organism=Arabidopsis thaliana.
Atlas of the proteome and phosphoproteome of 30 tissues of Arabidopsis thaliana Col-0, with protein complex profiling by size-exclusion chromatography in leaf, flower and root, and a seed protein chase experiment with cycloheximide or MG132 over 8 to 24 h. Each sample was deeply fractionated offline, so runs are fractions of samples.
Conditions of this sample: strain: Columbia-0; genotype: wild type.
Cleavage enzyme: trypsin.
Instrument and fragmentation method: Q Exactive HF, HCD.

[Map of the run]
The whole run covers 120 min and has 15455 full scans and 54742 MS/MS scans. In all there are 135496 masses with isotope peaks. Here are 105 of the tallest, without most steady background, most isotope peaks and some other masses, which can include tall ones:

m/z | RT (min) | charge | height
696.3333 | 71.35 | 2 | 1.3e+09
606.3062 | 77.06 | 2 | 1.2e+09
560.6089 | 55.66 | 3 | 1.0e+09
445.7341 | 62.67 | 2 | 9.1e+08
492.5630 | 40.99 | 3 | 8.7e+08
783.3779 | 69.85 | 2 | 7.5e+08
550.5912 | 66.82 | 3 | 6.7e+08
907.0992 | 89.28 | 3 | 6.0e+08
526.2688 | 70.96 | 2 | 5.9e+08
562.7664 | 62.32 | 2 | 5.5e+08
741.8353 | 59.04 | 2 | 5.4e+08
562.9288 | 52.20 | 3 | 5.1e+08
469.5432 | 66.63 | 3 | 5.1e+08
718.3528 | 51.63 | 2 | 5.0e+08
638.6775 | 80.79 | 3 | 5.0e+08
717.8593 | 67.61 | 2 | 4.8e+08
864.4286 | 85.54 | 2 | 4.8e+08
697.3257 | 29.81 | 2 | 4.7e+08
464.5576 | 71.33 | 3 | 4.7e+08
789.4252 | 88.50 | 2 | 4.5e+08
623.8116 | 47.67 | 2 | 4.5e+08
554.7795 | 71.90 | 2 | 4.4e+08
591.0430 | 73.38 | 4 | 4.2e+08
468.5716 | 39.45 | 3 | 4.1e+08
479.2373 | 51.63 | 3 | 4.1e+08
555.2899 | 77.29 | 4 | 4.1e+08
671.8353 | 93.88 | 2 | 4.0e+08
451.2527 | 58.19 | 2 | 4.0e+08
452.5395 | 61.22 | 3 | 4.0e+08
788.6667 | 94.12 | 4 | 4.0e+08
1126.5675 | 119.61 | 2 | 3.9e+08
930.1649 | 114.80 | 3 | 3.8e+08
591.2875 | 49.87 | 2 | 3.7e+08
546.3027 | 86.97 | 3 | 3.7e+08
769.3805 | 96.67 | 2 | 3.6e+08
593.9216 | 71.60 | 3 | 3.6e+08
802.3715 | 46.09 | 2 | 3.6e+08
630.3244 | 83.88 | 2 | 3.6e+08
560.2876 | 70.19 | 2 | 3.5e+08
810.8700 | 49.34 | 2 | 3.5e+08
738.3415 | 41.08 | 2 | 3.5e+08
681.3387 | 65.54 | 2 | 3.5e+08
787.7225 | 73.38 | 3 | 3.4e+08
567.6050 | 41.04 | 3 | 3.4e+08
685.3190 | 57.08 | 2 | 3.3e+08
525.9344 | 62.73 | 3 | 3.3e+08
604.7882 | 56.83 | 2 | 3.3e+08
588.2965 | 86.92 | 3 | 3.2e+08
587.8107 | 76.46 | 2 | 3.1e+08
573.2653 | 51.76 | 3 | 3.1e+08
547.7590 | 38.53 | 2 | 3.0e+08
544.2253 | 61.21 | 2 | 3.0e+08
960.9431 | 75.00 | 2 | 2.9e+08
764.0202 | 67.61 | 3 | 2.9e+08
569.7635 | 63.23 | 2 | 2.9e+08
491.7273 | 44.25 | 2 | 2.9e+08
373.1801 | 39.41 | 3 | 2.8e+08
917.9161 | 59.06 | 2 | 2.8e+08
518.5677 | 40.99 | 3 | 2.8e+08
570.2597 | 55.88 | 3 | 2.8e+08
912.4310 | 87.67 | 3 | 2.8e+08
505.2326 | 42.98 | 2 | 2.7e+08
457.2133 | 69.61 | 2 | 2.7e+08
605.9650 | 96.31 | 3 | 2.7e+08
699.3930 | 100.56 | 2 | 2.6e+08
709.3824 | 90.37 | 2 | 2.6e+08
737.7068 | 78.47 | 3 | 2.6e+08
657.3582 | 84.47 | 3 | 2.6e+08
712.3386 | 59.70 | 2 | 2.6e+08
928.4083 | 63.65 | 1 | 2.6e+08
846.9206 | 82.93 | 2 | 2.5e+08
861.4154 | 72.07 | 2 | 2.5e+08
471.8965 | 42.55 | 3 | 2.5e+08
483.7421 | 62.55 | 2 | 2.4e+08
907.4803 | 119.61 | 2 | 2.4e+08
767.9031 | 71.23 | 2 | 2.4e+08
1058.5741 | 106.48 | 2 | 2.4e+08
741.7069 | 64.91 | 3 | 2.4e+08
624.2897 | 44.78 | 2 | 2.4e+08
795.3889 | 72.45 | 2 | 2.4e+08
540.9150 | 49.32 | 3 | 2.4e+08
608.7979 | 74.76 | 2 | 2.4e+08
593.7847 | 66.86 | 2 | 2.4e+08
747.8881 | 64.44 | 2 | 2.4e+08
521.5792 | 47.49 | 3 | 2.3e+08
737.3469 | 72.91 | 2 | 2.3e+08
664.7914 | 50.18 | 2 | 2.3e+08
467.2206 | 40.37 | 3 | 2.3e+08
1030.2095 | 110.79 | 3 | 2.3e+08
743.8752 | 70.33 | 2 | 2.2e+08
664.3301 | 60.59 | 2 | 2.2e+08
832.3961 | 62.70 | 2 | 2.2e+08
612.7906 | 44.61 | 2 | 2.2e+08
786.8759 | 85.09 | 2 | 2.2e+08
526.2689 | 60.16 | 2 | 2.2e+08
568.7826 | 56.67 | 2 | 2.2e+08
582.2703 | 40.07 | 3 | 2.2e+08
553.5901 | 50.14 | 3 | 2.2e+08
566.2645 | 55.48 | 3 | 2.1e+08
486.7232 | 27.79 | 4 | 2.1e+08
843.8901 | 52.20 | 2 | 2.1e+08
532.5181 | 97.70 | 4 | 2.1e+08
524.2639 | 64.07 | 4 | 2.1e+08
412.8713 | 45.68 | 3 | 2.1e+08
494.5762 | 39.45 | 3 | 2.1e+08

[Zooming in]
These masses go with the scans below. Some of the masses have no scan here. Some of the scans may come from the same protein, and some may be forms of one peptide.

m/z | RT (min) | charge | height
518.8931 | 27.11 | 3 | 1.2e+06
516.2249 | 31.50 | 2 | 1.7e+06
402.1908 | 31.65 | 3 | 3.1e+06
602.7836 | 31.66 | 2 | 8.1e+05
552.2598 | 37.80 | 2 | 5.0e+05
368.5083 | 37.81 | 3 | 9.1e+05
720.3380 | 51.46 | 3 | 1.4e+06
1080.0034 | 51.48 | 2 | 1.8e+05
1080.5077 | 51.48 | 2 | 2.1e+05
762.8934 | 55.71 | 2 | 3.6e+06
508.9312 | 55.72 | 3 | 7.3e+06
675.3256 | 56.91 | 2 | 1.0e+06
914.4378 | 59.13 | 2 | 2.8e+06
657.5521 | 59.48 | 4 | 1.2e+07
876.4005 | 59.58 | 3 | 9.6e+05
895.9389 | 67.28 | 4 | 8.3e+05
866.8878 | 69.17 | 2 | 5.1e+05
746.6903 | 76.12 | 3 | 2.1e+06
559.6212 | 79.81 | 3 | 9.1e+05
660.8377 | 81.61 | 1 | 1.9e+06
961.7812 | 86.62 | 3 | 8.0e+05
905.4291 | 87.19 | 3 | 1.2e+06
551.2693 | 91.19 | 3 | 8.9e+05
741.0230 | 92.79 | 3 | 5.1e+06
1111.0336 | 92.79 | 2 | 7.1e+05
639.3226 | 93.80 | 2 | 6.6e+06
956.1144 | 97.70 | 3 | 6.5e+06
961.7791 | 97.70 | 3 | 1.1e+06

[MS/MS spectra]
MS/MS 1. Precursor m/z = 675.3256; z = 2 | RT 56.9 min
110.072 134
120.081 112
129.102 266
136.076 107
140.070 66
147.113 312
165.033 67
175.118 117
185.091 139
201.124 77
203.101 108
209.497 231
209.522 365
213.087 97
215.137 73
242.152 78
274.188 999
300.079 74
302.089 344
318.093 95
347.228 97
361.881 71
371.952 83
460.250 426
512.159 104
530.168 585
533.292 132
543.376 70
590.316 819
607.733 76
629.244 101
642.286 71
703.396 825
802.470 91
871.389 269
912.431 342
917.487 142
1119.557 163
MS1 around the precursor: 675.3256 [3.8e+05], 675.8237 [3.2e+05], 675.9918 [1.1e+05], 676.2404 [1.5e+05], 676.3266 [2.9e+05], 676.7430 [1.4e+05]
Match: ETSDDVLGGESLK [near certain]
Peaks accounted for:
110.072 134 ?
120.081 112 ?
129.102 266 y1-H2O
136.076 107 ?
140.070 66 ?
147.113 312 y1
165.033 67 ?
175.118 117 ?
185.091 139 ?
201.124 77 internal-SL
203.101 108 a2
209.497 231 ?
209.522 365 ?
213.087 97 b2-H2O
215.137 73 ?
242.152 78 ?
274.188 999 ?
300.079 74 ?
302.089 344 ?
318.093 95 internal-SDD
347.228 97 y3
361.881 71 ?
371.952 83 ?
460.250 426 ?
512.159 104 ?
530.168 585 b5-H2O
533.292 132 y5
543.376 70 ?
590.316 819 y6
607.733 76 ?
629.244 101 b6-H2O
642.286 71 ?
703.396 825 y7
802.470 91 y8
871.389 269 ?
912.431 342 ?
917.487 142 y9
1119.557 163 y11

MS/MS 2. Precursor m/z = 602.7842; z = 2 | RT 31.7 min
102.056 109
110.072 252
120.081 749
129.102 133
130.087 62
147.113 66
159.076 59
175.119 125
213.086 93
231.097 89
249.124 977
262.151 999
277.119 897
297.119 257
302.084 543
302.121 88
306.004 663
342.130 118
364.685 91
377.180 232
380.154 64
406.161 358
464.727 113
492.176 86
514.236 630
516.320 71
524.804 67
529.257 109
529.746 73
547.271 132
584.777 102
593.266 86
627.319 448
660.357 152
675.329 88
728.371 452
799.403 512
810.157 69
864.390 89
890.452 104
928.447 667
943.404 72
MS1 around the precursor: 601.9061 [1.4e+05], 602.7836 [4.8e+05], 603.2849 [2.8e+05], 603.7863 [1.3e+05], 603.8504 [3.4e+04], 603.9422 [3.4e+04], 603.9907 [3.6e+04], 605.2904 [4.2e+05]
Match: FEEATIHDSR [near certain]
Peaks accounted for:
102.056 109 E immonium
110.072 252 H immonium
120.081 749 F immonium
129.102 133 ?
130.087 62 ?
147.113 66 ?
159.076 59 ?
175.119 125 y1
213.086 93 ?
231.097 89 ?
249.124 977 a2
262.151 999 y2
277.119 897 b2
297.119 257 ?
302.084 543 ?
302.121 88 ?
306.004 663 ?
342.130 118 ?
364.685 91 y6++
377.180 232 y3
380.154 64 ?
406.161 358 b3
464.727 113 y8++
492.176 86 ?
514.236 630 y4
516.320 71 ?
524.804 67 ?
529.257 109 y9++
529.746 73 ?
547.271 132 ?
584.777 102 ?
593.266 86 ?
627.319 448 y5
660.357 152 ?
675.329 88 ?
728.371 452 y6
799.403 512 y7
810.157 69 ?
864.390 89 ?
890.452 104 ?
928.447 667 y8
943.404 72 b8

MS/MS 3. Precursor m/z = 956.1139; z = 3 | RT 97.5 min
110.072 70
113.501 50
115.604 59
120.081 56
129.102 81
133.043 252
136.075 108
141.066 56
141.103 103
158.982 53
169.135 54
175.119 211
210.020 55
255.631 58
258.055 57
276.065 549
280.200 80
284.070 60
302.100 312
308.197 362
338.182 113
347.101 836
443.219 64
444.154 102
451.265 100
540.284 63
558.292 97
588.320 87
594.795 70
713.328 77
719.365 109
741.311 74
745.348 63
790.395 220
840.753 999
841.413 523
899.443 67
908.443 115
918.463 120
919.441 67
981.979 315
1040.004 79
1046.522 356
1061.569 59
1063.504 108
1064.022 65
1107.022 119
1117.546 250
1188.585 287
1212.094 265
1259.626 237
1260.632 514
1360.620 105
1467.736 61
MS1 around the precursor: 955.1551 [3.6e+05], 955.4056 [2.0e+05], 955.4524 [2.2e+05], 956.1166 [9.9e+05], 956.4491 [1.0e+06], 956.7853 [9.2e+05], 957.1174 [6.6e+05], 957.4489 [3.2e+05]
Match: C(+57.02)DAPPISYPDQYSLAAAQQAMHLYR [near certain]
Peaks accounted for:
110.072 70 H immonium
113.501 50 ?
115.604 59 ?
120.081 56 ?
129.102 81 ?
133.043 252 a1
136.075 108 Y immonium
141.066 56 ?
141.103 103 ?
158.982 53 ?
169.135 54 ?
175.119 211 y1
210.020 55 ?
255.631 58 ?
258.055 57 b2-H2O
276.065 549 b2
280.200 80 ?
284.070 60 ?
302.100 312 ?
308.197 362 internal-PPI
338.182 113 y2
347.101 836 b3
443.219 64 ?
444.154 102 b4
451.265 100 y3
540.284 63 ?
558.292 97 internal-PPISY
588.320 87 y4
594.795 70 y10++
713.328 77 a7
719.365 109 y5
741.311 74 b7
745.348 63 ?
790.395 220 y6
840.753 999 y22+++
841.413 523 ?
899.443 67 ?
908.443 115 ?
918.463 120 y7
919.441 67 ?
981.979 315 y17++
1040.004 79 ?
1046.522 356 y8
1061.569 59 ?
1063.504 108 y18++
1064.022 65 ?
1107.022 119 y19++
1117.546 250 y9
1188.585 287 y10
1212.094 265 y21++
1259.626 237 y11
1260.632 514 y22++
1360.620 105 ?
1467.736 61 ?

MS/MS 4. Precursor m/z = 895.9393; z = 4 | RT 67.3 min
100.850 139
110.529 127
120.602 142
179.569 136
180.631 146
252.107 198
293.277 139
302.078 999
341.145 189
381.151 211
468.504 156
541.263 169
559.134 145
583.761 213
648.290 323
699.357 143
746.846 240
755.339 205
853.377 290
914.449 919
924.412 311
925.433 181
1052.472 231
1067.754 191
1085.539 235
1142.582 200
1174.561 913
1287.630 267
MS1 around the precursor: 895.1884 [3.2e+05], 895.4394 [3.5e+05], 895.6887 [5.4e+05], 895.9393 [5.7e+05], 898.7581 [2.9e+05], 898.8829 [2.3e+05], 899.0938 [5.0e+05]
Match: NHEISNSAAQNELTLQPDQTVLPEEGSEGDKVK as its M+3 isotope [very likely]
Peaks accounted for:
100.850 139 ?
110.529 127 ?
120.602 142 ?
179.569 136 ?
180.631 146 ?
252.107 198 b2
293.277 139 ?
302.078 999 ?
341.145 189 internal-QPD
381.151 211 b3
468.504 156 ?
541.263 169 internal-PDQTV
559.134 145 ?
583.761 213 b11++
648.290 323 b12++
699.357 143 ?
746.846 240 b14-NH3++
755.339 205 b14++
853.377 290 b8
914.449 919 y17++
924.412 311 b9
925.433 181 ?
1052.472 231 b10
1067.754 191 ?
1085.539 235 y20++
1142.582 200 ?
1174.561 913 y11
1287.630 267 y12

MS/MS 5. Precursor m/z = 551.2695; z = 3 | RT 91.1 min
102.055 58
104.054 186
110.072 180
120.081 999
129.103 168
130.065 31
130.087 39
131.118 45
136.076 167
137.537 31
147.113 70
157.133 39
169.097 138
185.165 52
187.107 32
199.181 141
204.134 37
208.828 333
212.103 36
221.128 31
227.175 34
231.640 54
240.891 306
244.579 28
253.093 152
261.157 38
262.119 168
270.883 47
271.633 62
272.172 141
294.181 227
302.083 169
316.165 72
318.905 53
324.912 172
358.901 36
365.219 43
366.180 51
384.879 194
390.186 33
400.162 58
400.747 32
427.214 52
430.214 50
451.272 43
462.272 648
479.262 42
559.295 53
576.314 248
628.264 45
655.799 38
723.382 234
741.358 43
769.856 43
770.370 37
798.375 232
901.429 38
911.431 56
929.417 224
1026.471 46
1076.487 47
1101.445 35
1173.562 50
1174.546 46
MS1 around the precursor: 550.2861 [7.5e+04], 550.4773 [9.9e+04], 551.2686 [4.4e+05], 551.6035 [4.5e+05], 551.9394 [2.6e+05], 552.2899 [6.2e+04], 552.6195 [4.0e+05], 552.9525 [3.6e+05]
Match: LLDHFDGMFNPAFK [near certain]
Peaks accounted for:
102.055 58 ?
104.054 186 M immonium
110.072 180 H immonium
120.081 999 F immonium
129.103 168 y1-H2O
130.065 31 ?
130.087 39 y1-NH3
131.118 45 ?
136.076 167 ?
137.537 31 ?
147.113 70 y1
157.133 39 ?
169.097 138 internal-PA
185.165 52 ?
187.107 32 ?
199.181 141 a2
204.134 37 ?
208.828 333 ?
212.103 36 internal-NP
221.128 31 ?
227.175 34 b2
231.640 54 y4++
240.891 306 ?
244.579 28 ?
253.093 152 internal-DH
261.157 38 ?
262.119 168 internal-FN
270.883 47 ?
271.633 62 ?
272.172 141 ?
294.181 227 y2
302.083 169 ?
316.165 72 internal-PAF
318.905 53 ?
324.912 172 ?
358.901 36 ?
365.219 43 y3
366.180 51 internal-LDH
384.879 194 ?
390.186 33 ?
400.162 58 internal-DHF
400.747 32 ?
427.214 52 ?
430.214 50 ?
451.272 43 ?
462.272 648 y4
479.262 42 b4
559.295 53 ?
576.314 248 y5
628.264 45 ?
655.799 38 y11++
723.382 234 y6
741.358 43 b6
769.856 43 y13++
770.370 37 ?
798.375 232 b7
901.429 38 a8
911.431 56 ?
929.417 224 b8
1026.471 46 y9
1076.487 47 b9
1101.445 35 ?
1173.562 50 ?
1174.546 46 ?

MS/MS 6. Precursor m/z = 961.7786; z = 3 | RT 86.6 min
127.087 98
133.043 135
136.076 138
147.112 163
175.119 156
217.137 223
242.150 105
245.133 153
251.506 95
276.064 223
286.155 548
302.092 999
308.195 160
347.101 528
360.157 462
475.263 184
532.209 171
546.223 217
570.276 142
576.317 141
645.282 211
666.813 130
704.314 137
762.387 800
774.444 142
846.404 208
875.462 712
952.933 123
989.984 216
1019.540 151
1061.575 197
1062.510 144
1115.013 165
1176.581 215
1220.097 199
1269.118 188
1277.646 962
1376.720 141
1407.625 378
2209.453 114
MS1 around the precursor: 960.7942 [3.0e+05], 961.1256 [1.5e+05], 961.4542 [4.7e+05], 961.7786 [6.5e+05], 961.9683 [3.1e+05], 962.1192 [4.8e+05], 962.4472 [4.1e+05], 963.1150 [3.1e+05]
Match: C(+57.02)DAPPISYPDQYSLAAAQQAM(+15.99)HLYR as its M+1 isotope [very likely]
Peaks accounted for:
127.087 98 ?
133.043 135 a1
136.076 138 Y immonium
147.112 163 ?
175.119 156 y1
217.137 223 ?
242.150 105 ?
245.133 153 ?
251.506 95 ?
276.064 223 b2
286.155 548 y4-NH3++
302.092 999 ?
308.195 160 internal-PPI
347.101 528 b3
360.157 462 ?
475.263 184 ?
532.209 171 ?
546.223 217 ?
570.276 142 ?
576.317 141 ?
645.282 211 ?
666.813 130 ?
704.314 137 ?
762.387 800 ?
774.444 142 ?
846.404 208 ?
875.462 712 ?
952.933 123 ?
989.984 216 y17++
1019.540 151 ?
1061.575 197 ?
1062.510 144 y8
1115.013 165 y19++
1176.581 215 ?
1220.097 199 y21++
1269.118 188 ?
1277.646 962 ?
1376.720 141 ?
1407.625 378 ?
2209.453 114 ?

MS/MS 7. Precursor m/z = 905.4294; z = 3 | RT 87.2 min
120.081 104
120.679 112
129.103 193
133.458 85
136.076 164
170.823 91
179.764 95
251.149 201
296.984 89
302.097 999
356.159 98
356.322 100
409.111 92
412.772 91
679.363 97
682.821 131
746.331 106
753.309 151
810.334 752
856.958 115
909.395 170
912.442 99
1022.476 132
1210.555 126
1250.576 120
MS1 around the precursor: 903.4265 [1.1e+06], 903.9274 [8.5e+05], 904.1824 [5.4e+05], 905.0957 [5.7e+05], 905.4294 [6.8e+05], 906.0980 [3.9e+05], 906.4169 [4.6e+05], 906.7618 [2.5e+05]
Match: not identified

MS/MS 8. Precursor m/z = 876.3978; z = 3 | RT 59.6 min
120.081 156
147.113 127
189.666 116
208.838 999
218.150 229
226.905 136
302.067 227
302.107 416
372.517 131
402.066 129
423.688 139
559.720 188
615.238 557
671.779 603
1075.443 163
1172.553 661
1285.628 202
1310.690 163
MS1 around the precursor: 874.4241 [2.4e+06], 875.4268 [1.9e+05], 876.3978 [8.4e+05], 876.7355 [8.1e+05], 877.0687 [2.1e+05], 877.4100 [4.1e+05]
Match: SNGSDDHHNHQLLSQNDSYFLAK [very likely]
Peaks accounted for:
120.081 156 F immonium
147.113 127 y1
189.666 116 ?
208.838 999 ?
218.150 229 y2
226.905 136 ?
302.067 227 ?
302.107 416 ?
372.517 131 ?
402.066 129 ?
423.688 139 ?
559.720 188 ?
615.238 557 b11++
671.779 603 b12++
1075.443 163 b19++
1172.553 661 y10
1285.628 202 y11
1310.690 163 ?

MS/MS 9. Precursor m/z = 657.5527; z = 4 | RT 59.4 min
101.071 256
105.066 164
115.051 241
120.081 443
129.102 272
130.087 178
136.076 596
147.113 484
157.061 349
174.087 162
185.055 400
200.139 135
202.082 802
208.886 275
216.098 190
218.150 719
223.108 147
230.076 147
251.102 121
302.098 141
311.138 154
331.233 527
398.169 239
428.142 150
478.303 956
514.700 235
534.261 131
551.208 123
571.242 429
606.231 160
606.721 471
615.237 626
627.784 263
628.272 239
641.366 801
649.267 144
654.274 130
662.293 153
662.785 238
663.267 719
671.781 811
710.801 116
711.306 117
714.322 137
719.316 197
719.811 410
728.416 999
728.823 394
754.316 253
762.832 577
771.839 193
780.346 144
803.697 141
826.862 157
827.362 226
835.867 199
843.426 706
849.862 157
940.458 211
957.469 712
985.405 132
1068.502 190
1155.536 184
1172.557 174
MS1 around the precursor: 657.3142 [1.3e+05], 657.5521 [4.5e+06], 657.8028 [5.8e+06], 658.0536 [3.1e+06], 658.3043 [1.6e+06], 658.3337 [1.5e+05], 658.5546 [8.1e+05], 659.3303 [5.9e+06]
Same neutral mass as scan 8, in a different charge state and at about the same time. The peaks in common include that scan's b11++, b12++, y1, y2 and y10.
Match: SNGSDDHHNHQLLSQNDSYFLAK [near certain]
Peaks accounted for:
101.071 256 Q immonium
105.066 164 ?
115.051 241 ?
120.081 443 F immonium
129.102 272 y1-H2O
130.087 178 y1-NH3
136.076 596 Y immonium
147.113 484 y1
157.061 349 ?
174.087 162 a2
185.055 400 b2-NH3
200.139 135 y2-H2O
202.082 802 b2
208.886 275 ?
216.098 190 internal-SQ
218.150 719 y2
223.108 147 internal-SY-CO
230.076 147 internal-ND
251.102 121 internal-SY
302.098 141 ?
311.138 154 internal-YF
331.233 527 y3
398.169 239 internal-SYF
428.142 150 ?
478.303 956 y4
514.700 235 ?
534.261 131 y9-H2O++
551.208 123 b10++
571.242 429 ?
606.231 160 b11-H2O++
606.721 471 b11-NH3++
615.237 626 b11++
627.784 263 ?
628.272 239 ?
641.366 801 y5
649.267 144 ?
654.274 130 ?
662.293 153 ?
662.785 238 ?
663.267 719 b12-NH3++
671.781 811 b12++
710.801 116 ?
711.306 117 ?
714.322 137 ?
719.316 197 b13-H2O++
719.811 410 b13-NH3++
728.416 999 ?
728.823 394 ?
754.316 253 ?
762.832 577 b14-H2O++
771.839 193 b14++
780.346 144 ?
803.697 141 ?
826.862 157 b15-H2O++
827.362 226 b15-NH3++
835.867 199 b15++
843.426 706 y7
849.862 157 ?
940.458 211 ?
957.469 712 y8
985.405 132 b18-NH3++
1068.502 190 y9-NH3
1155.536 184 y10-NH3
1172.557 174 y10

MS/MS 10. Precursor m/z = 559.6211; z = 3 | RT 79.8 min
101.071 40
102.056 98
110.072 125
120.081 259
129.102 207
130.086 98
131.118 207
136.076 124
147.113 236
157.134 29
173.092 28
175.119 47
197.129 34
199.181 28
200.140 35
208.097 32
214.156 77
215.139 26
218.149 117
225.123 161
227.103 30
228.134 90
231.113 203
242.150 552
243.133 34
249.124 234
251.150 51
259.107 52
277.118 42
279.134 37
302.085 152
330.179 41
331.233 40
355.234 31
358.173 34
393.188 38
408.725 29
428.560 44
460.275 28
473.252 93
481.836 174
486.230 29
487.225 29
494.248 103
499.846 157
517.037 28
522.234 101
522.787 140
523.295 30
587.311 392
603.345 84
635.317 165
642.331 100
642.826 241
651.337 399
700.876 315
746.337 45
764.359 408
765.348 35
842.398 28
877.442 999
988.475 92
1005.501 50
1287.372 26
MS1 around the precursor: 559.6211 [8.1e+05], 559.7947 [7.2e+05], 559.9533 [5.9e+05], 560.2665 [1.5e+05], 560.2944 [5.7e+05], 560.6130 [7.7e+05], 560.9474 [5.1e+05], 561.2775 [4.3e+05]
Match: EFVQEVERAEELAK [near certain]
Peaks accounted for:
101.071 40 Q immonium
102.056 98 a1
110.072 125 ?
120.081 259 F immonium
129.102 207 y1-H2O
130.086 98 y1-NH3
131.118 207 ?
136.076 124 ?
147.113 236 y1
157.134 29 ?
173.092 28 ?
175.119 47 ?
197.129 34 ?
199.181 28 ?
200.140 35 y2-H2O
208.097 32 ?
214.156 77 ?
215.139 26 ?
218.149 117 y2
225.123 161 ?
227.103 30 ?
228.134 90 ?
231.113 203 ?
242.150 552 ?
243.133 34 ?
249.124 234 a2
251.150 51 ?
259.107 52 b2-H2O
277.118 42 b2
279.134 37 ?
302.085 152 ?
330.179 41 ?
331.233 40 y3
355.234 31 ?
358.173 34 b3-H2O
393.188 38 ?
408.725 29 ?
428.560 44 ?
460.275 28 y4
473.252 93 y8++
481.836 174 ?
486.230 29 b4-H2O
487.225 29 ?
494.248 103 ?
499.846 157 ?
517.037 28 ?
522.234 101 ?
522.787 140 y9++
523.295 30 ?
587.311 392 y10++
603.345 84 ?
635.317 165 ?
642.331 100 y11-H2O++
642.826 241 y11-NH3++
651.337 399 y11++
700.876 315 y12++
746.337 45 ?
764.359 408 ?
765.348 35 ?
842.398 28 ?
877.442 999 ?
988.475 92 ?
1005.501 50 ?
1287.372 26 ?

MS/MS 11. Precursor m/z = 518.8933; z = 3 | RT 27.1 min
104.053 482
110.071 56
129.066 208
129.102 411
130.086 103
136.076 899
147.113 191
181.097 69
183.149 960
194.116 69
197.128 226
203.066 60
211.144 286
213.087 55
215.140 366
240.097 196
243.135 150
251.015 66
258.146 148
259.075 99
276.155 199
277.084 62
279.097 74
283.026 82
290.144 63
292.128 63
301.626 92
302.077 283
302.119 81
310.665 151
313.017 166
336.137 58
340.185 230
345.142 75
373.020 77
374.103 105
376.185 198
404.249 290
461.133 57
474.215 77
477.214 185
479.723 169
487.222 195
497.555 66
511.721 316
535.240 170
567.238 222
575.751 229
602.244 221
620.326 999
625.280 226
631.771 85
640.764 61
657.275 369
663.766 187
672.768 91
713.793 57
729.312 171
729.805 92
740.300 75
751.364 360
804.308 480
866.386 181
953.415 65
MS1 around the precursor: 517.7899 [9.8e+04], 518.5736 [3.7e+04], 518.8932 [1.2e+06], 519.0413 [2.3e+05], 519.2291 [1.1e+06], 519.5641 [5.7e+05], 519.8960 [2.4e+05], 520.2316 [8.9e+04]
Match: PIEM(+15.99)DSDMTDKEK [very likely]
Peaks accounted for:
104.053 482 M immonium
110.071 56 ?
129.066 208 ?
129.102 411 y1-H2O
130.086 103 y1-NH3
136.076 899 ?
147.113 191 y1
181.097 69 ?
183.149 960 a2
194.116 69 y3-NH3++
197.128 226 ?
203.066 60 internal-DS
211.144 286 b2
213.087 55 ?
215.140 366 internal-IE-CO
240.097 196 ?
243.135 150 internal-IE
251.015 66 ?
258.146 148 y2-H2O
259.075 99 internal-EM(+15.99)-H2O
276.155 199 y2
277.084 62 internal-EM(+15.99)
279.097 74 ?
283.026 82 ?
290.144 63 ?
292.128 63 ?
301.626 92 ?
302.077 283 ?
302.119 81 ?
310.665 151 y5++
313.017 166 ?
336.137 58 ?
340.185 230 b3
345.142 75 ?
373.020 77 ?
374.103 105 ?
376.185 198 y6++
404.249 290 y3
461.133 57 ?
474.215 77 internal-TDKE
477.214 185 y8++
479.723 169 ?
487.222 195 b4
497.555 66 ?
511.721 316 ?
535.240 170 ?
567.238 222 ?
575.751 229 ?
602.244 221 b5
620.326 999 y5
625.280 226 b6-CH4SO
631.771 85 ?
640.764 61 y11-CH4SO++
657.275 369 ?
663.766 187 y11-H2O++
672.768 91 y11++
713.793 57 ?
729.312 171 y12++
729.805 92 ?
740.300 75 ?
751.364 360 y6
804.308 480 b7
866.386 181 y7
953.415 65 y8

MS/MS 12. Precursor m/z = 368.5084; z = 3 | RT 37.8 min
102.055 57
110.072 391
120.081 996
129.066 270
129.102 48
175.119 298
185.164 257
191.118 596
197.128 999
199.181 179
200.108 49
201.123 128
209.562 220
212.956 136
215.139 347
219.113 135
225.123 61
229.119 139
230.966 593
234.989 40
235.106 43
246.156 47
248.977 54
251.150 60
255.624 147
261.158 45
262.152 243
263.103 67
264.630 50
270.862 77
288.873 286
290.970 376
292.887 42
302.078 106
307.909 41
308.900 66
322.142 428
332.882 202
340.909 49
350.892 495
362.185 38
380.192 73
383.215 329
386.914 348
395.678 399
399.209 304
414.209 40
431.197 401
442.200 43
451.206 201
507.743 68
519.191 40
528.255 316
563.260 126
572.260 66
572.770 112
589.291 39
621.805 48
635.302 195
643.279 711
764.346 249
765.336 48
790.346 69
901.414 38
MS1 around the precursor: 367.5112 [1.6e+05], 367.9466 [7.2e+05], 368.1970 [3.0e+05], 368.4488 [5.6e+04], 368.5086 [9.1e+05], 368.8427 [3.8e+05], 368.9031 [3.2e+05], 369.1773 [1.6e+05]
Match: EIAFDQ(+0.98)HSR [near certain]
Peaks accounted for:
102.055 57 a1
110.072 391 H immonium
120.081 996 F immonium
129.066 270 ?
129.102 48 ?
175.119 298 y1
185.164 257 ?
191.118 596 internal-AF-CO
197.128 999 ?
199.181 179 ?
200.108 49 y3++
201.123 128 ?
209.562 220 ?
212.956 136 ?
215.139 347 a2
219.113 135 internal-AF
225.123 61 b2-H2O
229.119 139 ?
230.966 593 ?
234.989 40 ?
235.106 43 internal-FD-CO
246.156 47 ?
248.977 54 ?
251.150 60 ?
255.624 147 y4-H2O++
261.158 45 ?
262.152 243 y2
263.103 67 internal-FD
264.630 50 y4++
270.862 77 ?
288.873 286 ?
290.970 376 ?
292.887 42 ?
302.078 106 ?
307.909 41 ?
308.900 66 ?
322.142 428 y5++
332.882 202 ?
340.909 49 ?
350.892 495 ?
362.185 38 ?
380.192 73 ?
383.215 329 ?
386.914 348 ?
395.678 399 y6++
399.209 304 y3
414.209 40 ?
431.197 401 y7++
442.200 43 ?
451.206 201 ?
507.743 68 ?
519.191 40 ?
528.255 316 y4
563.260 126 ?
572.260 66 ?
572.770 112 ?
589.291 39 ?
621.805 48 ?
635.302 195 ?
643.279 711 y5
764.346 249 ?
765.336 48 ?
790.346 69 y6
901.414 38 ?

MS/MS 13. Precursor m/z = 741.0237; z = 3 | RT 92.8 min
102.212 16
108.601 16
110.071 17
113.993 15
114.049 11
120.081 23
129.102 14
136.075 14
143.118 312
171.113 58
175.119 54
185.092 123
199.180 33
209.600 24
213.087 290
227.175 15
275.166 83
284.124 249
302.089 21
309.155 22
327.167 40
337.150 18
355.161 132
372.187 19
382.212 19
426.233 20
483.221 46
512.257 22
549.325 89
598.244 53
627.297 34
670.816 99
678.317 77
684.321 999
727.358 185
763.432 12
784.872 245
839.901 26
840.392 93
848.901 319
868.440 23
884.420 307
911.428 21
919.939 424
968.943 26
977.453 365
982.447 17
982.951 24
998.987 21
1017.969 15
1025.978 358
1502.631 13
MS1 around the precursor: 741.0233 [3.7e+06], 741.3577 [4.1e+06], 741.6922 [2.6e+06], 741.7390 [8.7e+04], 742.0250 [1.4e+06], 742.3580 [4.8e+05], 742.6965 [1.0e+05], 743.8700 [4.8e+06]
Match: GIPDAAQDLSTEMEVDAFRR [near certain]
Peaks accounted for:
102.212 16 ?
108.601 16 ?
110.071 17 ?
113.993 15 ?
114.049 11 ?
120.081 23 F immonium
129.102 14 ?
136.075 14 ?
143.118 312 a2
171.113 58 b2
175.119 54 y1
185.092 123 internal-PD-CO
199.180 33 ?
209.600 24 ?
213.087 290 internal-PD
227.175 15 ?
275.166 83 y4++
284.124 249 internal-PDA
302.089 21 ?
309.155 22 ?
327.167 40 ?
337.150 18 ?
355.161 132 internal-PDAA
372.187 19 ?
382.212 19 y6++
426.233 20 ?
483.221 46 internal-PDAAQ
512.257 22 y8++
549.325 89 y4
598.244 53 internal-PDAAQD
627.297 34 y10++
670.816 99 y11++
678.317 77 ?
684.321 999 y18+++
727.358 185 y12++
763.432 12 ?
784.872 245 y13++
839.901 26 y14-H2O++
840.392 93 y14-NH3++
848.901 319 y14++
868.440 23 ?
884.420 307 y15++
911.428 21 y16-NH3++
919.939 424 y16++
968.943 26 y17-NH3++
977.453 365 y17++
982.447 17 ?
982.951 24 ?
998.987 21 ?
1017.969 15 ?
1025.978 358 y18++
1502.631 13 ?

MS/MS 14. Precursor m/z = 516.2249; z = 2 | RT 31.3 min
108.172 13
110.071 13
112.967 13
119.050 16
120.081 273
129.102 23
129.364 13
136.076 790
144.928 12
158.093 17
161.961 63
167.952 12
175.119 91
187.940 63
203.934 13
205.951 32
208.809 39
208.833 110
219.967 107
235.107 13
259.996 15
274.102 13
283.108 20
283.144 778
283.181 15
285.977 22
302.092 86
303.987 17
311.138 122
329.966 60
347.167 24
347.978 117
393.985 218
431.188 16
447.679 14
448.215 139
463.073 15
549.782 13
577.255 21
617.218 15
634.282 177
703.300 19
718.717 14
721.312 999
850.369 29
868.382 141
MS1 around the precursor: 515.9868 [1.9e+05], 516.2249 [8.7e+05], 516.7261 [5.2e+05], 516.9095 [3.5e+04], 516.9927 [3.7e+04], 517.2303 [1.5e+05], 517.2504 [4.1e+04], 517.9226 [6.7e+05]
Match: YFSGETGDR [near certain]
Peaks accounted for:
108.172 13 ?
110.071 13 ?
112.967 13 ?
119.050 16 ?
120.081 273 F immonium
129.102 23 ?
129.364 13 ?
136.076 790 Y immonium
144.928 12 ?
158.093 17 y1-NH3
161.961 63 ?
167.952 12 ?
175.119 91 y1
187.940 63 ?
203.934 13 ?
205.951 32 ?
208.809 39 ?
208.833 110 ?
219.967 107 ?
235.107 13 internal-FS
259.996 15 ?
274.102 13 internal-SGE
283.108 20 ?
283.144 778 a2
283.181 15 ?
285.977 22 ?
302.092 86 ?
303.987 17 ?
311.138 122 b2
329.966 60 ?
347.167 24 y3
347.978 117 ?
393.985 218 ?
431.188 16 y4-NH3
447.679 14 ?
448.215 139 y4
463.073 15 ?
549.782 13 ?
577.255 21 y5
617.218 15 ?
634.282 177 y6
703.300 19 y7-H2O
718.717 14 ?
721.312 999 y7
850.369 29 y8-H2O
868.382 141 y8

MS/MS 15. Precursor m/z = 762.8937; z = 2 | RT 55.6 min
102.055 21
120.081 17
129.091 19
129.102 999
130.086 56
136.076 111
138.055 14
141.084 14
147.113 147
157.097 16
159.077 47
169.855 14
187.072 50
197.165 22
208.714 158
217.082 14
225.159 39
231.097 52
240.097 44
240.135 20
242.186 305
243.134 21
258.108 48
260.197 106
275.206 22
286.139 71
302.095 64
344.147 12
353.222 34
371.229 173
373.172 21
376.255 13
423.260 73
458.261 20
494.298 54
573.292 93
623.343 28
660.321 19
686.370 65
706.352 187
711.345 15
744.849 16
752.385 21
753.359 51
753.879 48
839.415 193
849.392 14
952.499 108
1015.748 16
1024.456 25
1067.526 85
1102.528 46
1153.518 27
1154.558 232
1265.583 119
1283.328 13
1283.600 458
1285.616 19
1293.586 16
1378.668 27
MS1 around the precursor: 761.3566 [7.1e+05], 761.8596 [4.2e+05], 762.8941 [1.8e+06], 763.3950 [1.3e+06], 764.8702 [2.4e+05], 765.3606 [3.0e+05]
Match: LKESDISEEAYIK [near certain]
Peaks accounted for:
102.055 21 E immonium
120.081 17 ?
129.091 19 ?
129.102 999 y1-H2O
130.086 56 y1-NH3
136.076 111 Y immonium
138.055 14 ?
141.084 14 ?
147.113 147 y1
157.097 16 ?
159.077 47 ?
169.855 14 ?
187.072 50 ?
197.165 22 ?
208.714 158 ?
217.082 14 internal-ES
225.159 39 b2-NH3
231.097 52 ?
240.097 44 ?
240.135 20 ?
242.186 305 b2
243.134 21 ?
258.108 48 ?
260.197 106 y2
275.206 22 ?
286.139 71 ?
302.095 64 ?
344.147 12 ?
353.222 34 b3-H2O
371.229 173 b3
373.172 21 ?
376.255 13 ?
423.260 73 y3
458.261 20 b4
494.298 54 y4
573.292 93 b5
623.343 28 y5
660.321 19 ?
686.370 65 b6
706.352 187 y12++
711.345 15 ?
744.849 16 ?
752.385 21 y6
753.359 51 ?
753.879 48 ?
839.415 193 y7
849.392 14 ?
952.499 108 y8
1015.748 16 ?
1024.456 25 ?
1067.526 85 y9
1102.528 46 b10
1153.518 27 ?
1154.558 232 y10
1265.583 119 b11
1283.328 13 ?
1283.600 458 y11
1285.616 19 ?
1293.586 16 ?
1378.668 27 b12

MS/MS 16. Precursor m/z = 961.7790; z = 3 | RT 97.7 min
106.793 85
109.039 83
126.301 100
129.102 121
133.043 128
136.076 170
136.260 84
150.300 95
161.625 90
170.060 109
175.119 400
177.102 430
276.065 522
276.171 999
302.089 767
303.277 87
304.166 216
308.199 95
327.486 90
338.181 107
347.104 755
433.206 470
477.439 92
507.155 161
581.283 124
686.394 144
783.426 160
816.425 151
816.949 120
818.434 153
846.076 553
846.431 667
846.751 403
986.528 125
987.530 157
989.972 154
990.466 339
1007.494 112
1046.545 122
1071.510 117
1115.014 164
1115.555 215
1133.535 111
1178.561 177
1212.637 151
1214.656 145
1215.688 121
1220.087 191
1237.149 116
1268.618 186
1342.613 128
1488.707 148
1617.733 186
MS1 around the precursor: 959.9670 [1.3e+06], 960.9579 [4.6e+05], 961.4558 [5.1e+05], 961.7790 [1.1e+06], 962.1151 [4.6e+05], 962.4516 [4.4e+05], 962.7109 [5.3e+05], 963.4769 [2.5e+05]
Match: C(+57.02)DAPPISYPDQYSLAAAQQAM(+15.99)HLYR as its M+1 isotope [very likely]
Peaks accounted for:
106.793 85 ?
109.039 83 ?
126.301 100 ?
129.102 121 ?
133.043 128 a1
136.076 170 Y immonium
136.260 84 ?
150.300 95 ?
161.625 90 ?
170.060 109 ?
175.119 400 y1
177.102 430 ?
276.065 522 b2
276.171 999 ?
302.089 767 ?
303.277 87 ?
304.166 216 ?
308.199 95 internal-PPI
327.486 90 ?
338.181 107 y2
347.104 755 b3
433.206 470 ?
477.439 92 ?
507.155 161 ?
581.283 124 ?
686.394 144 ?
783.426 160 ?
816.425 151 ?
816.949 120 ?
818.434 153 ?
846.076 553 y22+++
846.431 667 ?
846.751 403 ?
986.528 125 ?
987.530 157 ?
989.972 154 y17++
990.466 339 y17++ iso1
1007.494 112 ?
1046.545 122 ?
1071.510 117 y18++
1115.014 164 y19++
1115.555 215 ?
1133.535 111 y9
1178.561 177 ?
1212.637 151 ?
1214.656 145 ?
1215.688 121 ?
1220.087 191 y21++
1237.149 116 ?
1268.618 186 y22++
1342.613 128 ?
1488.707 148 ?
1617.733 186 ?

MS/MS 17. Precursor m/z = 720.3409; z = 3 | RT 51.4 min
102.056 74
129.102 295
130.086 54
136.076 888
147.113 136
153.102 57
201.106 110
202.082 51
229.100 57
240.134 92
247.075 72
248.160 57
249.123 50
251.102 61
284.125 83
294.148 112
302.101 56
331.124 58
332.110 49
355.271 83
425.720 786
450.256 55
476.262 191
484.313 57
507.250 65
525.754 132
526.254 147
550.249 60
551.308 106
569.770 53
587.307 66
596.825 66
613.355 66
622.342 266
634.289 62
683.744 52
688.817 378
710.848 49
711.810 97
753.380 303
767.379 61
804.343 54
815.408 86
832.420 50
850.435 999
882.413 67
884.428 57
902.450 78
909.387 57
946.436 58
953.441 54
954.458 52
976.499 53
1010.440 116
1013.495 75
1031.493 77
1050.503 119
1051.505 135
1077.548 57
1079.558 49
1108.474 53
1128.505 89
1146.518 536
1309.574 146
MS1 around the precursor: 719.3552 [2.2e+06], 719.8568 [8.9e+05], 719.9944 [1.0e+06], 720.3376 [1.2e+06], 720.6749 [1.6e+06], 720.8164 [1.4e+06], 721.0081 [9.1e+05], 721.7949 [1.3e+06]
Match: KIIEESDSEDYPMATTTTK [near certain]
Peaks accounted for:
102.056 74 E immonium
129.102 295 y1-H2O
130.086 54 y1-NH3
136.076 888 Y immonium
147.113 136 y1
153.102 57 ?
201.106 110 internal-PM-CO
202.082 51 ?
229.100 57 internal-PM
240.134 92 ?
247.075 72 ?
248.160 57 y2
249.123 50 ?
251.102 61 ?
284.125 83 ?
294.148 112 ?
302.101 56 ?
331.124 58 ?
332.110 49 internal-ESD
355.271 83 b3
425.720 786 y8++
450.256 55 y4
476.262 191 ?
484.313 57 b4
507.250 65 y9++
525.754 132 ?
526.254 147 ?
550.249 60 ?
551.308 106 y5
569.770 53 ?
587.307 66 ?
596.825 66 ?
613.355 66 b5
622.342 266 y6
634.289 62 ?
683.744 52 ?
688.817 378 ?
710.848 49 ?
711.810 97 ?
753.380 303 y7
767.379 61 ?
804.343 54 ?
815.408 86 b7
832.420 50 y8-H2O
850.435 999 y8
882.413 67 ?
884.428 57 b8-H2O
902.450 78 b8
909.387 57 ?
946.436 58 ?
953.441 54 ?
954.458 52 ?
976.499 53 ?
1010.440 116 ?
1013.495 75 y9
1031.493 77 b9
1050.503 119 ?
1051.505 135 ?
1077.548 57 ?
1079.558 49 ?
1108.474 53 ?
1128.505 89 ?
1146.518 536 b10
1309.574 146 b11

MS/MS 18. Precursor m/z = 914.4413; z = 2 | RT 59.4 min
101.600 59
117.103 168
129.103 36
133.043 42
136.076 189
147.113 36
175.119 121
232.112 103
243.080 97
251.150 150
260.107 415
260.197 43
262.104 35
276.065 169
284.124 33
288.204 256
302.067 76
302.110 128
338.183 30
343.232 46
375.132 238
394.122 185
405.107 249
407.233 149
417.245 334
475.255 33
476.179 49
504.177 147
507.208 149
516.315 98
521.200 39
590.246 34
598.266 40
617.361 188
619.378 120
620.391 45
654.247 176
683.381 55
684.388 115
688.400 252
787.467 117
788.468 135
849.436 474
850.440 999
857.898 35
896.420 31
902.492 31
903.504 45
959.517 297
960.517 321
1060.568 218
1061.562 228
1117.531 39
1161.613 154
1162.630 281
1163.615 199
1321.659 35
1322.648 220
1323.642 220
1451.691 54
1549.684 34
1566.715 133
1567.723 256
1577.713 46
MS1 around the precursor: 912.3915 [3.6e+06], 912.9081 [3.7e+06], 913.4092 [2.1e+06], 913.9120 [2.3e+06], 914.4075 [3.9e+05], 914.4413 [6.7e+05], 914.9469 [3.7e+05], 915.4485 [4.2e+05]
Match: LHSEMIAEEEAIGSSPK [toss-up]
Peaks accounted for:
101.600 59 ?
117.103 168 ?
129.103 36 y1-H2O
133.043 42 ?
136.076 189 ?
147.113 36 y1
175.119 121 ?
232.112 103 ?
243.080 97 ?
251.150 150 b2
260.107 415 ?
260.197 43 ?
262.104 35 ?
276.065 169 ?
284.124 33 ?
288.204 256 ?
302.067 76 ?
302.110 128 ?
338.183 30 b3
343.232 46 ?
375.132 238 ?
394.122 185 ?
405.107 249 ?
407.233 149 ?
417.245 334 ?
475.255 33 y5
476.179 49 ?
504.177 147 ?
507.208 149 ?
516.315 98 ?
521.200 39 ?
590.246 34 ?
598.266 40 b5
617.361 188 ?
619.378 120 ?
620.391 45 ?
654.247 176 ?
683.381 55 ?
684.388 115 ?
688.400 252 ?
787.467 117 ?
788.468 135 ?
849.436 474 ?
850.440 999 ?
857.898 35 y16++
896.420 31 ?
902.492 31 ?
903.504 45 ?
959.517 297 ?
960.517 321 ?
1060.568 218 ?
1061.562 228 ?
1117.531 39 y11
1161.613 154 ?
1162.630 281 ?
1163.615 199 ?
1321.659 35 ?
1322.648 220 ?
1323.642 220 ?
1451.691 54 ?
1549.684 34 ?
1566.715 133 b15-H2O
1567.723 256 ?
1577.713 46 y15
Probably mixed in: VC(+57.02)DEC(+57.02)TTGDVATVELR (2+, m/z 912.91): y1 = 175.12; b2 = 260.11; y2 = 288.20; b3 = 375.13; y3 = 417.25; b4 = 504.18; y4 = 516.32; y5 = 617.36; y6 = 688.40; y7 = 787.47; y8 = 902.49; y9 = 959.52; y10 = 1060.57; y11 = 1161.61

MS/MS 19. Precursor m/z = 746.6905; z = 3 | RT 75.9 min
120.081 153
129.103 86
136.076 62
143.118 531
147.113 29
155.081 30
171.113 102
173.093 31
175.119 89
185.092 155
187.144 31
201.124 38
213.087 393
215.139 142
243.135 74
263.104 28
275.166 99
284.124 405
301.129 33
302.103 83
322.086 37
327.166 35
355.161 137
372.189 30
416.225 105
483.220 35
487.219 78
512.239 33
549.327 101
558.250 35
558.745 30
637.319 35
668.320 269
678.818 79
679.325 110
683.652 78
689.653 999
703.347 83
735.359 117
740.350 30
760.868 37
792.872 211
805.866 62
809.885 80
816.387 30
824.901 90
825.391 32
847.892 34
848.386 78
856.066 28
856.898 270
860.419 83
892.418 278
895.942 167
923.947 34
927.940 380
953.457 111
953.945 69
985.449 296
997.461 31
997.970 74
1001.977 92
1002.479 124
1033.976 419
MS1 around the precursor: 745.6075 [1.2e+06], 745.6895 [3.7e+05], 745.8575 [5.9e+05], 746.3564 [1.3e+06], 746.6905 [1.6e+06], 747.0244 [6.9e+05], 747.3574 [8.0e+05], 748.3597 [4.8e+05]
Match: GIPDAAQDLSTEM(+15.99)EVDAFRR as its M+1 isotope [near certain]
Peaks accounted for:
120.081 153 F immonium
129.103 86 ?
136.076 62 ?
143.118 531 a2
147.113 29 ?
155.081 30 ?
171.113 102 b2
173.093 31 ?
175.119 89 y1
185.092 155 internal-PD-CO
187.144 31 ?
201.124 38 internal-LS
213.087 393 internal-PD
215.139 142 ?
243.135 74 ?
263.104 28 ?
275.166 99 y4++
284.124 405 internal-PDA
301.129 33 ?
302.103 83 ?
322.086 37 ?
327.166 35 ?
355.161 137 internal-PDAA
372.189 30 ?
416.225 105 ?
483.220 35 internal-PDAAQ
487.219 78 ?
512.239 33 ?
549.327 101 y4
558.250 35 ?
558.745 30 ?
637.319 35 ?
668.320 269 ?
678.818 79 y11++
679.325 110 y11++ iso1
683.652 78 ?
689.653 999 y18+++
703.347 83 ?
735.359 117 y12++
740.350 30 parent-H2O+++
760.868 37 y13-CH4SO++
792.872 211 y13++
805.866 62 ?
809.885 80 ?
816.387 30 ?
824.901 90 y14-CH4SO++
825.391 32 ?
847.892 34 y14-H2O++
848.386 78 y14-NH3++
856.066 28 ?
856.898 270 y14++
860.419 83 y15-CH4SO++
892.418 278 y15++
895.942 167 y16-CH4SO++
923.947 34 ?
927.940 380 y16++
953.457 111 y17-CH4SO++
953.945 69 ?
985.449 296 y17++
997.461 31 ?
997.970 74 ?
1001.977 92 y18-CH4SO++
1002.479 124 y18-CH4SO++ iso1
1033.976 419 y18++

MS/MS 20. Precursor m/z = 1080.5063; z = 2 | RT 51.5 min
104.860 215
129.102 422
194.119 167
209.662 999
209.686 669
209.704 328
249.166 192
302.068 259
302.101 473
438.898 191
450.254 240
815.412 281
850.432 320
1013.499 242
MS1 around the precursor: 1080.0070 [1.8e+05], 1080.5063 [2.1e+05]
Match: KIIEESDSEDYPMATTTTK as its M+1 isotope [toss-up]
Peaks accounted for:
104.860 215 ?
129.102 422 y1-H2O
194.119 167 ?
209.662 999 ?
209.686 669 ?
209.704 328 ?
249.166 192 ?
302.068 259 ?
302.101 473 ?
438.898 191 ?
450.254 240 y4
815.412 281 b7
850.432 320 y8
1013.499 242 y9

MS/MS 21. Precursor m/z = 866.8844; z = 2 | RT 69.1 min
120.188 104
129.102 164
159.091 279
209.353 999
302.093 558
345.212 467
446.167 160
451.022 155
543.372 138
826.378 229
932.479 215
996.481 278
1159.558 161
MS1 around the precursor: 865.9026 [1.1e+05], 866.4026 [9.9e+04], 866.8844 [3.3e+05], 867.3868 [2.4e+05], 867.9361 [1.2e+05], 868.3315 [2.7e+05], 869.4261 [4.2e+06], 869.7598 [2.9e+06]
Match: SGWDQYGINYGM(+15.99)PTK [very likely]
Peaks accounted for:
120.188 104 ?
129.102 164 y1-H2O
159.091 279 W immonium
209.353 999 ?
302.093 558 ?
345.212 467 y3
446.167 160 b4
451.022 155 ?
543.372 138 ?
826.378 229 y7
932.479 215 y9-CH4SO
996.481 278 y9
1159.558 161 y10

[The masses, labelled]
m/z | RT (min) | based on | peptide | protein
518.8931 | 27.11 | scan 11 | PIEM(+15.99)DSDMTDKEK | TOC75-3
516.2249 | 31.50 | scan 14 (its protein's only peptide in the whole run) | YFSGETGDR | ABCI7 (rests on one peptide)
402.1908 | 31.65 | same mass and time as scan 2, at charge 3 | FEEATIHDSR | Uncharacterized protein AT4g12540 (Q9SU31)
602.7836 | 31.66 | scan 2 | FEEATIHDSR | Uncharacterized protein AT4g12540 (Q9SU31)
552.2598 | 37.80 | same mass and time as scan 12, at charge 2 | EIAFDQ(+0.98)HSR | CPN60A1
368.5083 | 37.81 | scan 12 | EIAFDQ(+0.98)HSR | CPN60A1
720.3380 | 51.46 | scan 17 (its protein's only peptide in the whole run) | KIIEESDSEDYPMATTTTK | PBL19 (rests on one peptide)
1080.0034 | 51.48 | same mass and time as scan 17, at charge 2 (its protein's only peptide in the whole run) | KIIEESDSEDYPMATTTTK | PBL19 (rests on one peptide)
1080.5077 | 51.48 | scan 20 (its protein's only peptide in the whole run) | KIIEESDSEDYPMATTTTK as its M+1 isotope (uncertain) | PBL19, if the peptide is right (rests on one peptide)
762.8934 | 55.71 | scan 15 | LKESDISEEAYIK | SH3P1
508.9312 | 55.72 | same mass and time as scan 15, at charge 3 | LKESDISEEAYIK | SH3P1
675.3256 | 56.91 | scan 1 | ETSDDVLGGESLK | Uncharacterized protein AT4g12540 (Q9SU31)
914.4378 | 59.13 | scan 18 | LHSEMIAEEEAIGSSPK (uncertain) | SH3P1, if the peptide is right
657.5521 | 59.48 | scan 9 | SNGSDDHHNHQLLSQNDSYFLAK | SH3P1
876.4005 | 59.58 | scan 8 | SNGSDDHHNHQLLSQNDSYFLAK | SH3P1
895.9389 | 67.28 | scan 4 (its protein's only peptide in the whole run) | NHEISNSAAQNELTLQPDQTVLPEEGSEGDKVK as its M+3 isotope | GIP1 (rests on one peptide)
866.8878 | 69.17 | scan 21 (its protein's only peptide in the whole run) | SGWDQYGINYGM(+15.99)PTK | Polygalacturonase (A0A5S9XVT1) (rests on one peptide)
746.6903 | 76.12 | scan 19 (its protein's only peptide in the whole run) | GIPDAAQDLSTEM(+15.99)EVDAFRR as its M+1 isotope | Ribosomal RNA-processing protein 43 (Q9ZUI4) (rests on one peptide)
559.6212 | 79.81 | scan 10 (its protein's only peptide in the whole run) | EFVQEVERAEELAK | ATG1B (rests on one peptide)
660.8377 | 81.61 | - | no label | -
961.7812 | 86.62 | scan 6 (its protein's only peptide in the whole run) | C(+57.02)DAPPISYPDQYSLAAAQQAM(+15.99)HLYR as its M+1 isotope | GIP1 (rests on one peptide)
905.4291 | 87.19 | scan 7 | no label | -
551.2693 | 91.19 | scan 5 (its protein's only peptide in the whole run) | LLDHFDGMFNPAFK | GTE7 (rests on one peptide)
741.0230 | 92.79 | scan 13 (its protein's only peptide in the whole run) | GIPDAAQDLSTEMEVDAFRR | Ribosomal RNA-processing protein 43 (Q9ZUI4) (rests on one peptide)
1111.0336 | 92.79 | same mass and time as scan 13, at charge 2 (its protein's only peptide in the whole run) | GIPDAAQDLSTEMEVDAFRR | Ribosomal RNA-processing protein 43 (Q9ZUI4) (rests on one peptide)
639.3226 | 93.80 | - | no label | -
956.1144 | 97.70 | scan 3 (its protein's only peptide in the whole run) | C(+57.02)DAPPISYPDQYSLAAAQQAMHLYR | GIP1 (rests on one peptide)
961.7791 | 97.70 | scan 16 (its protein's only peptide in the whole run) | C(+57.02)DAPPISYPDQYSLAAAQQAM(+15.99)HLYR as its M+1 isotope | GIP1 (rests on one peptide)

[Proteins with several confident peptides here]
- Scans 1 and 2: 2 peptides of Uncharacterized protein AT4g12540 (At4g12540, Q9SU31). These scans cover residues 209-221 and 416-425 of its 461 residues.
- Scans 3, 4, 6 and 16: 2 peptides of GBF-interacting protein 1 (GIP1, Q8VZS6). These scans cover residues 315-347 and 362-386 of its 567 residues.
- Scans 8, 9 and 15: 2 peptides of SH3 domain-containing protein 1 (SH3P1, Q9C865). These scans cover residues 176-188 and 350-372 of its 439 residues. Scan 18 may belong here too.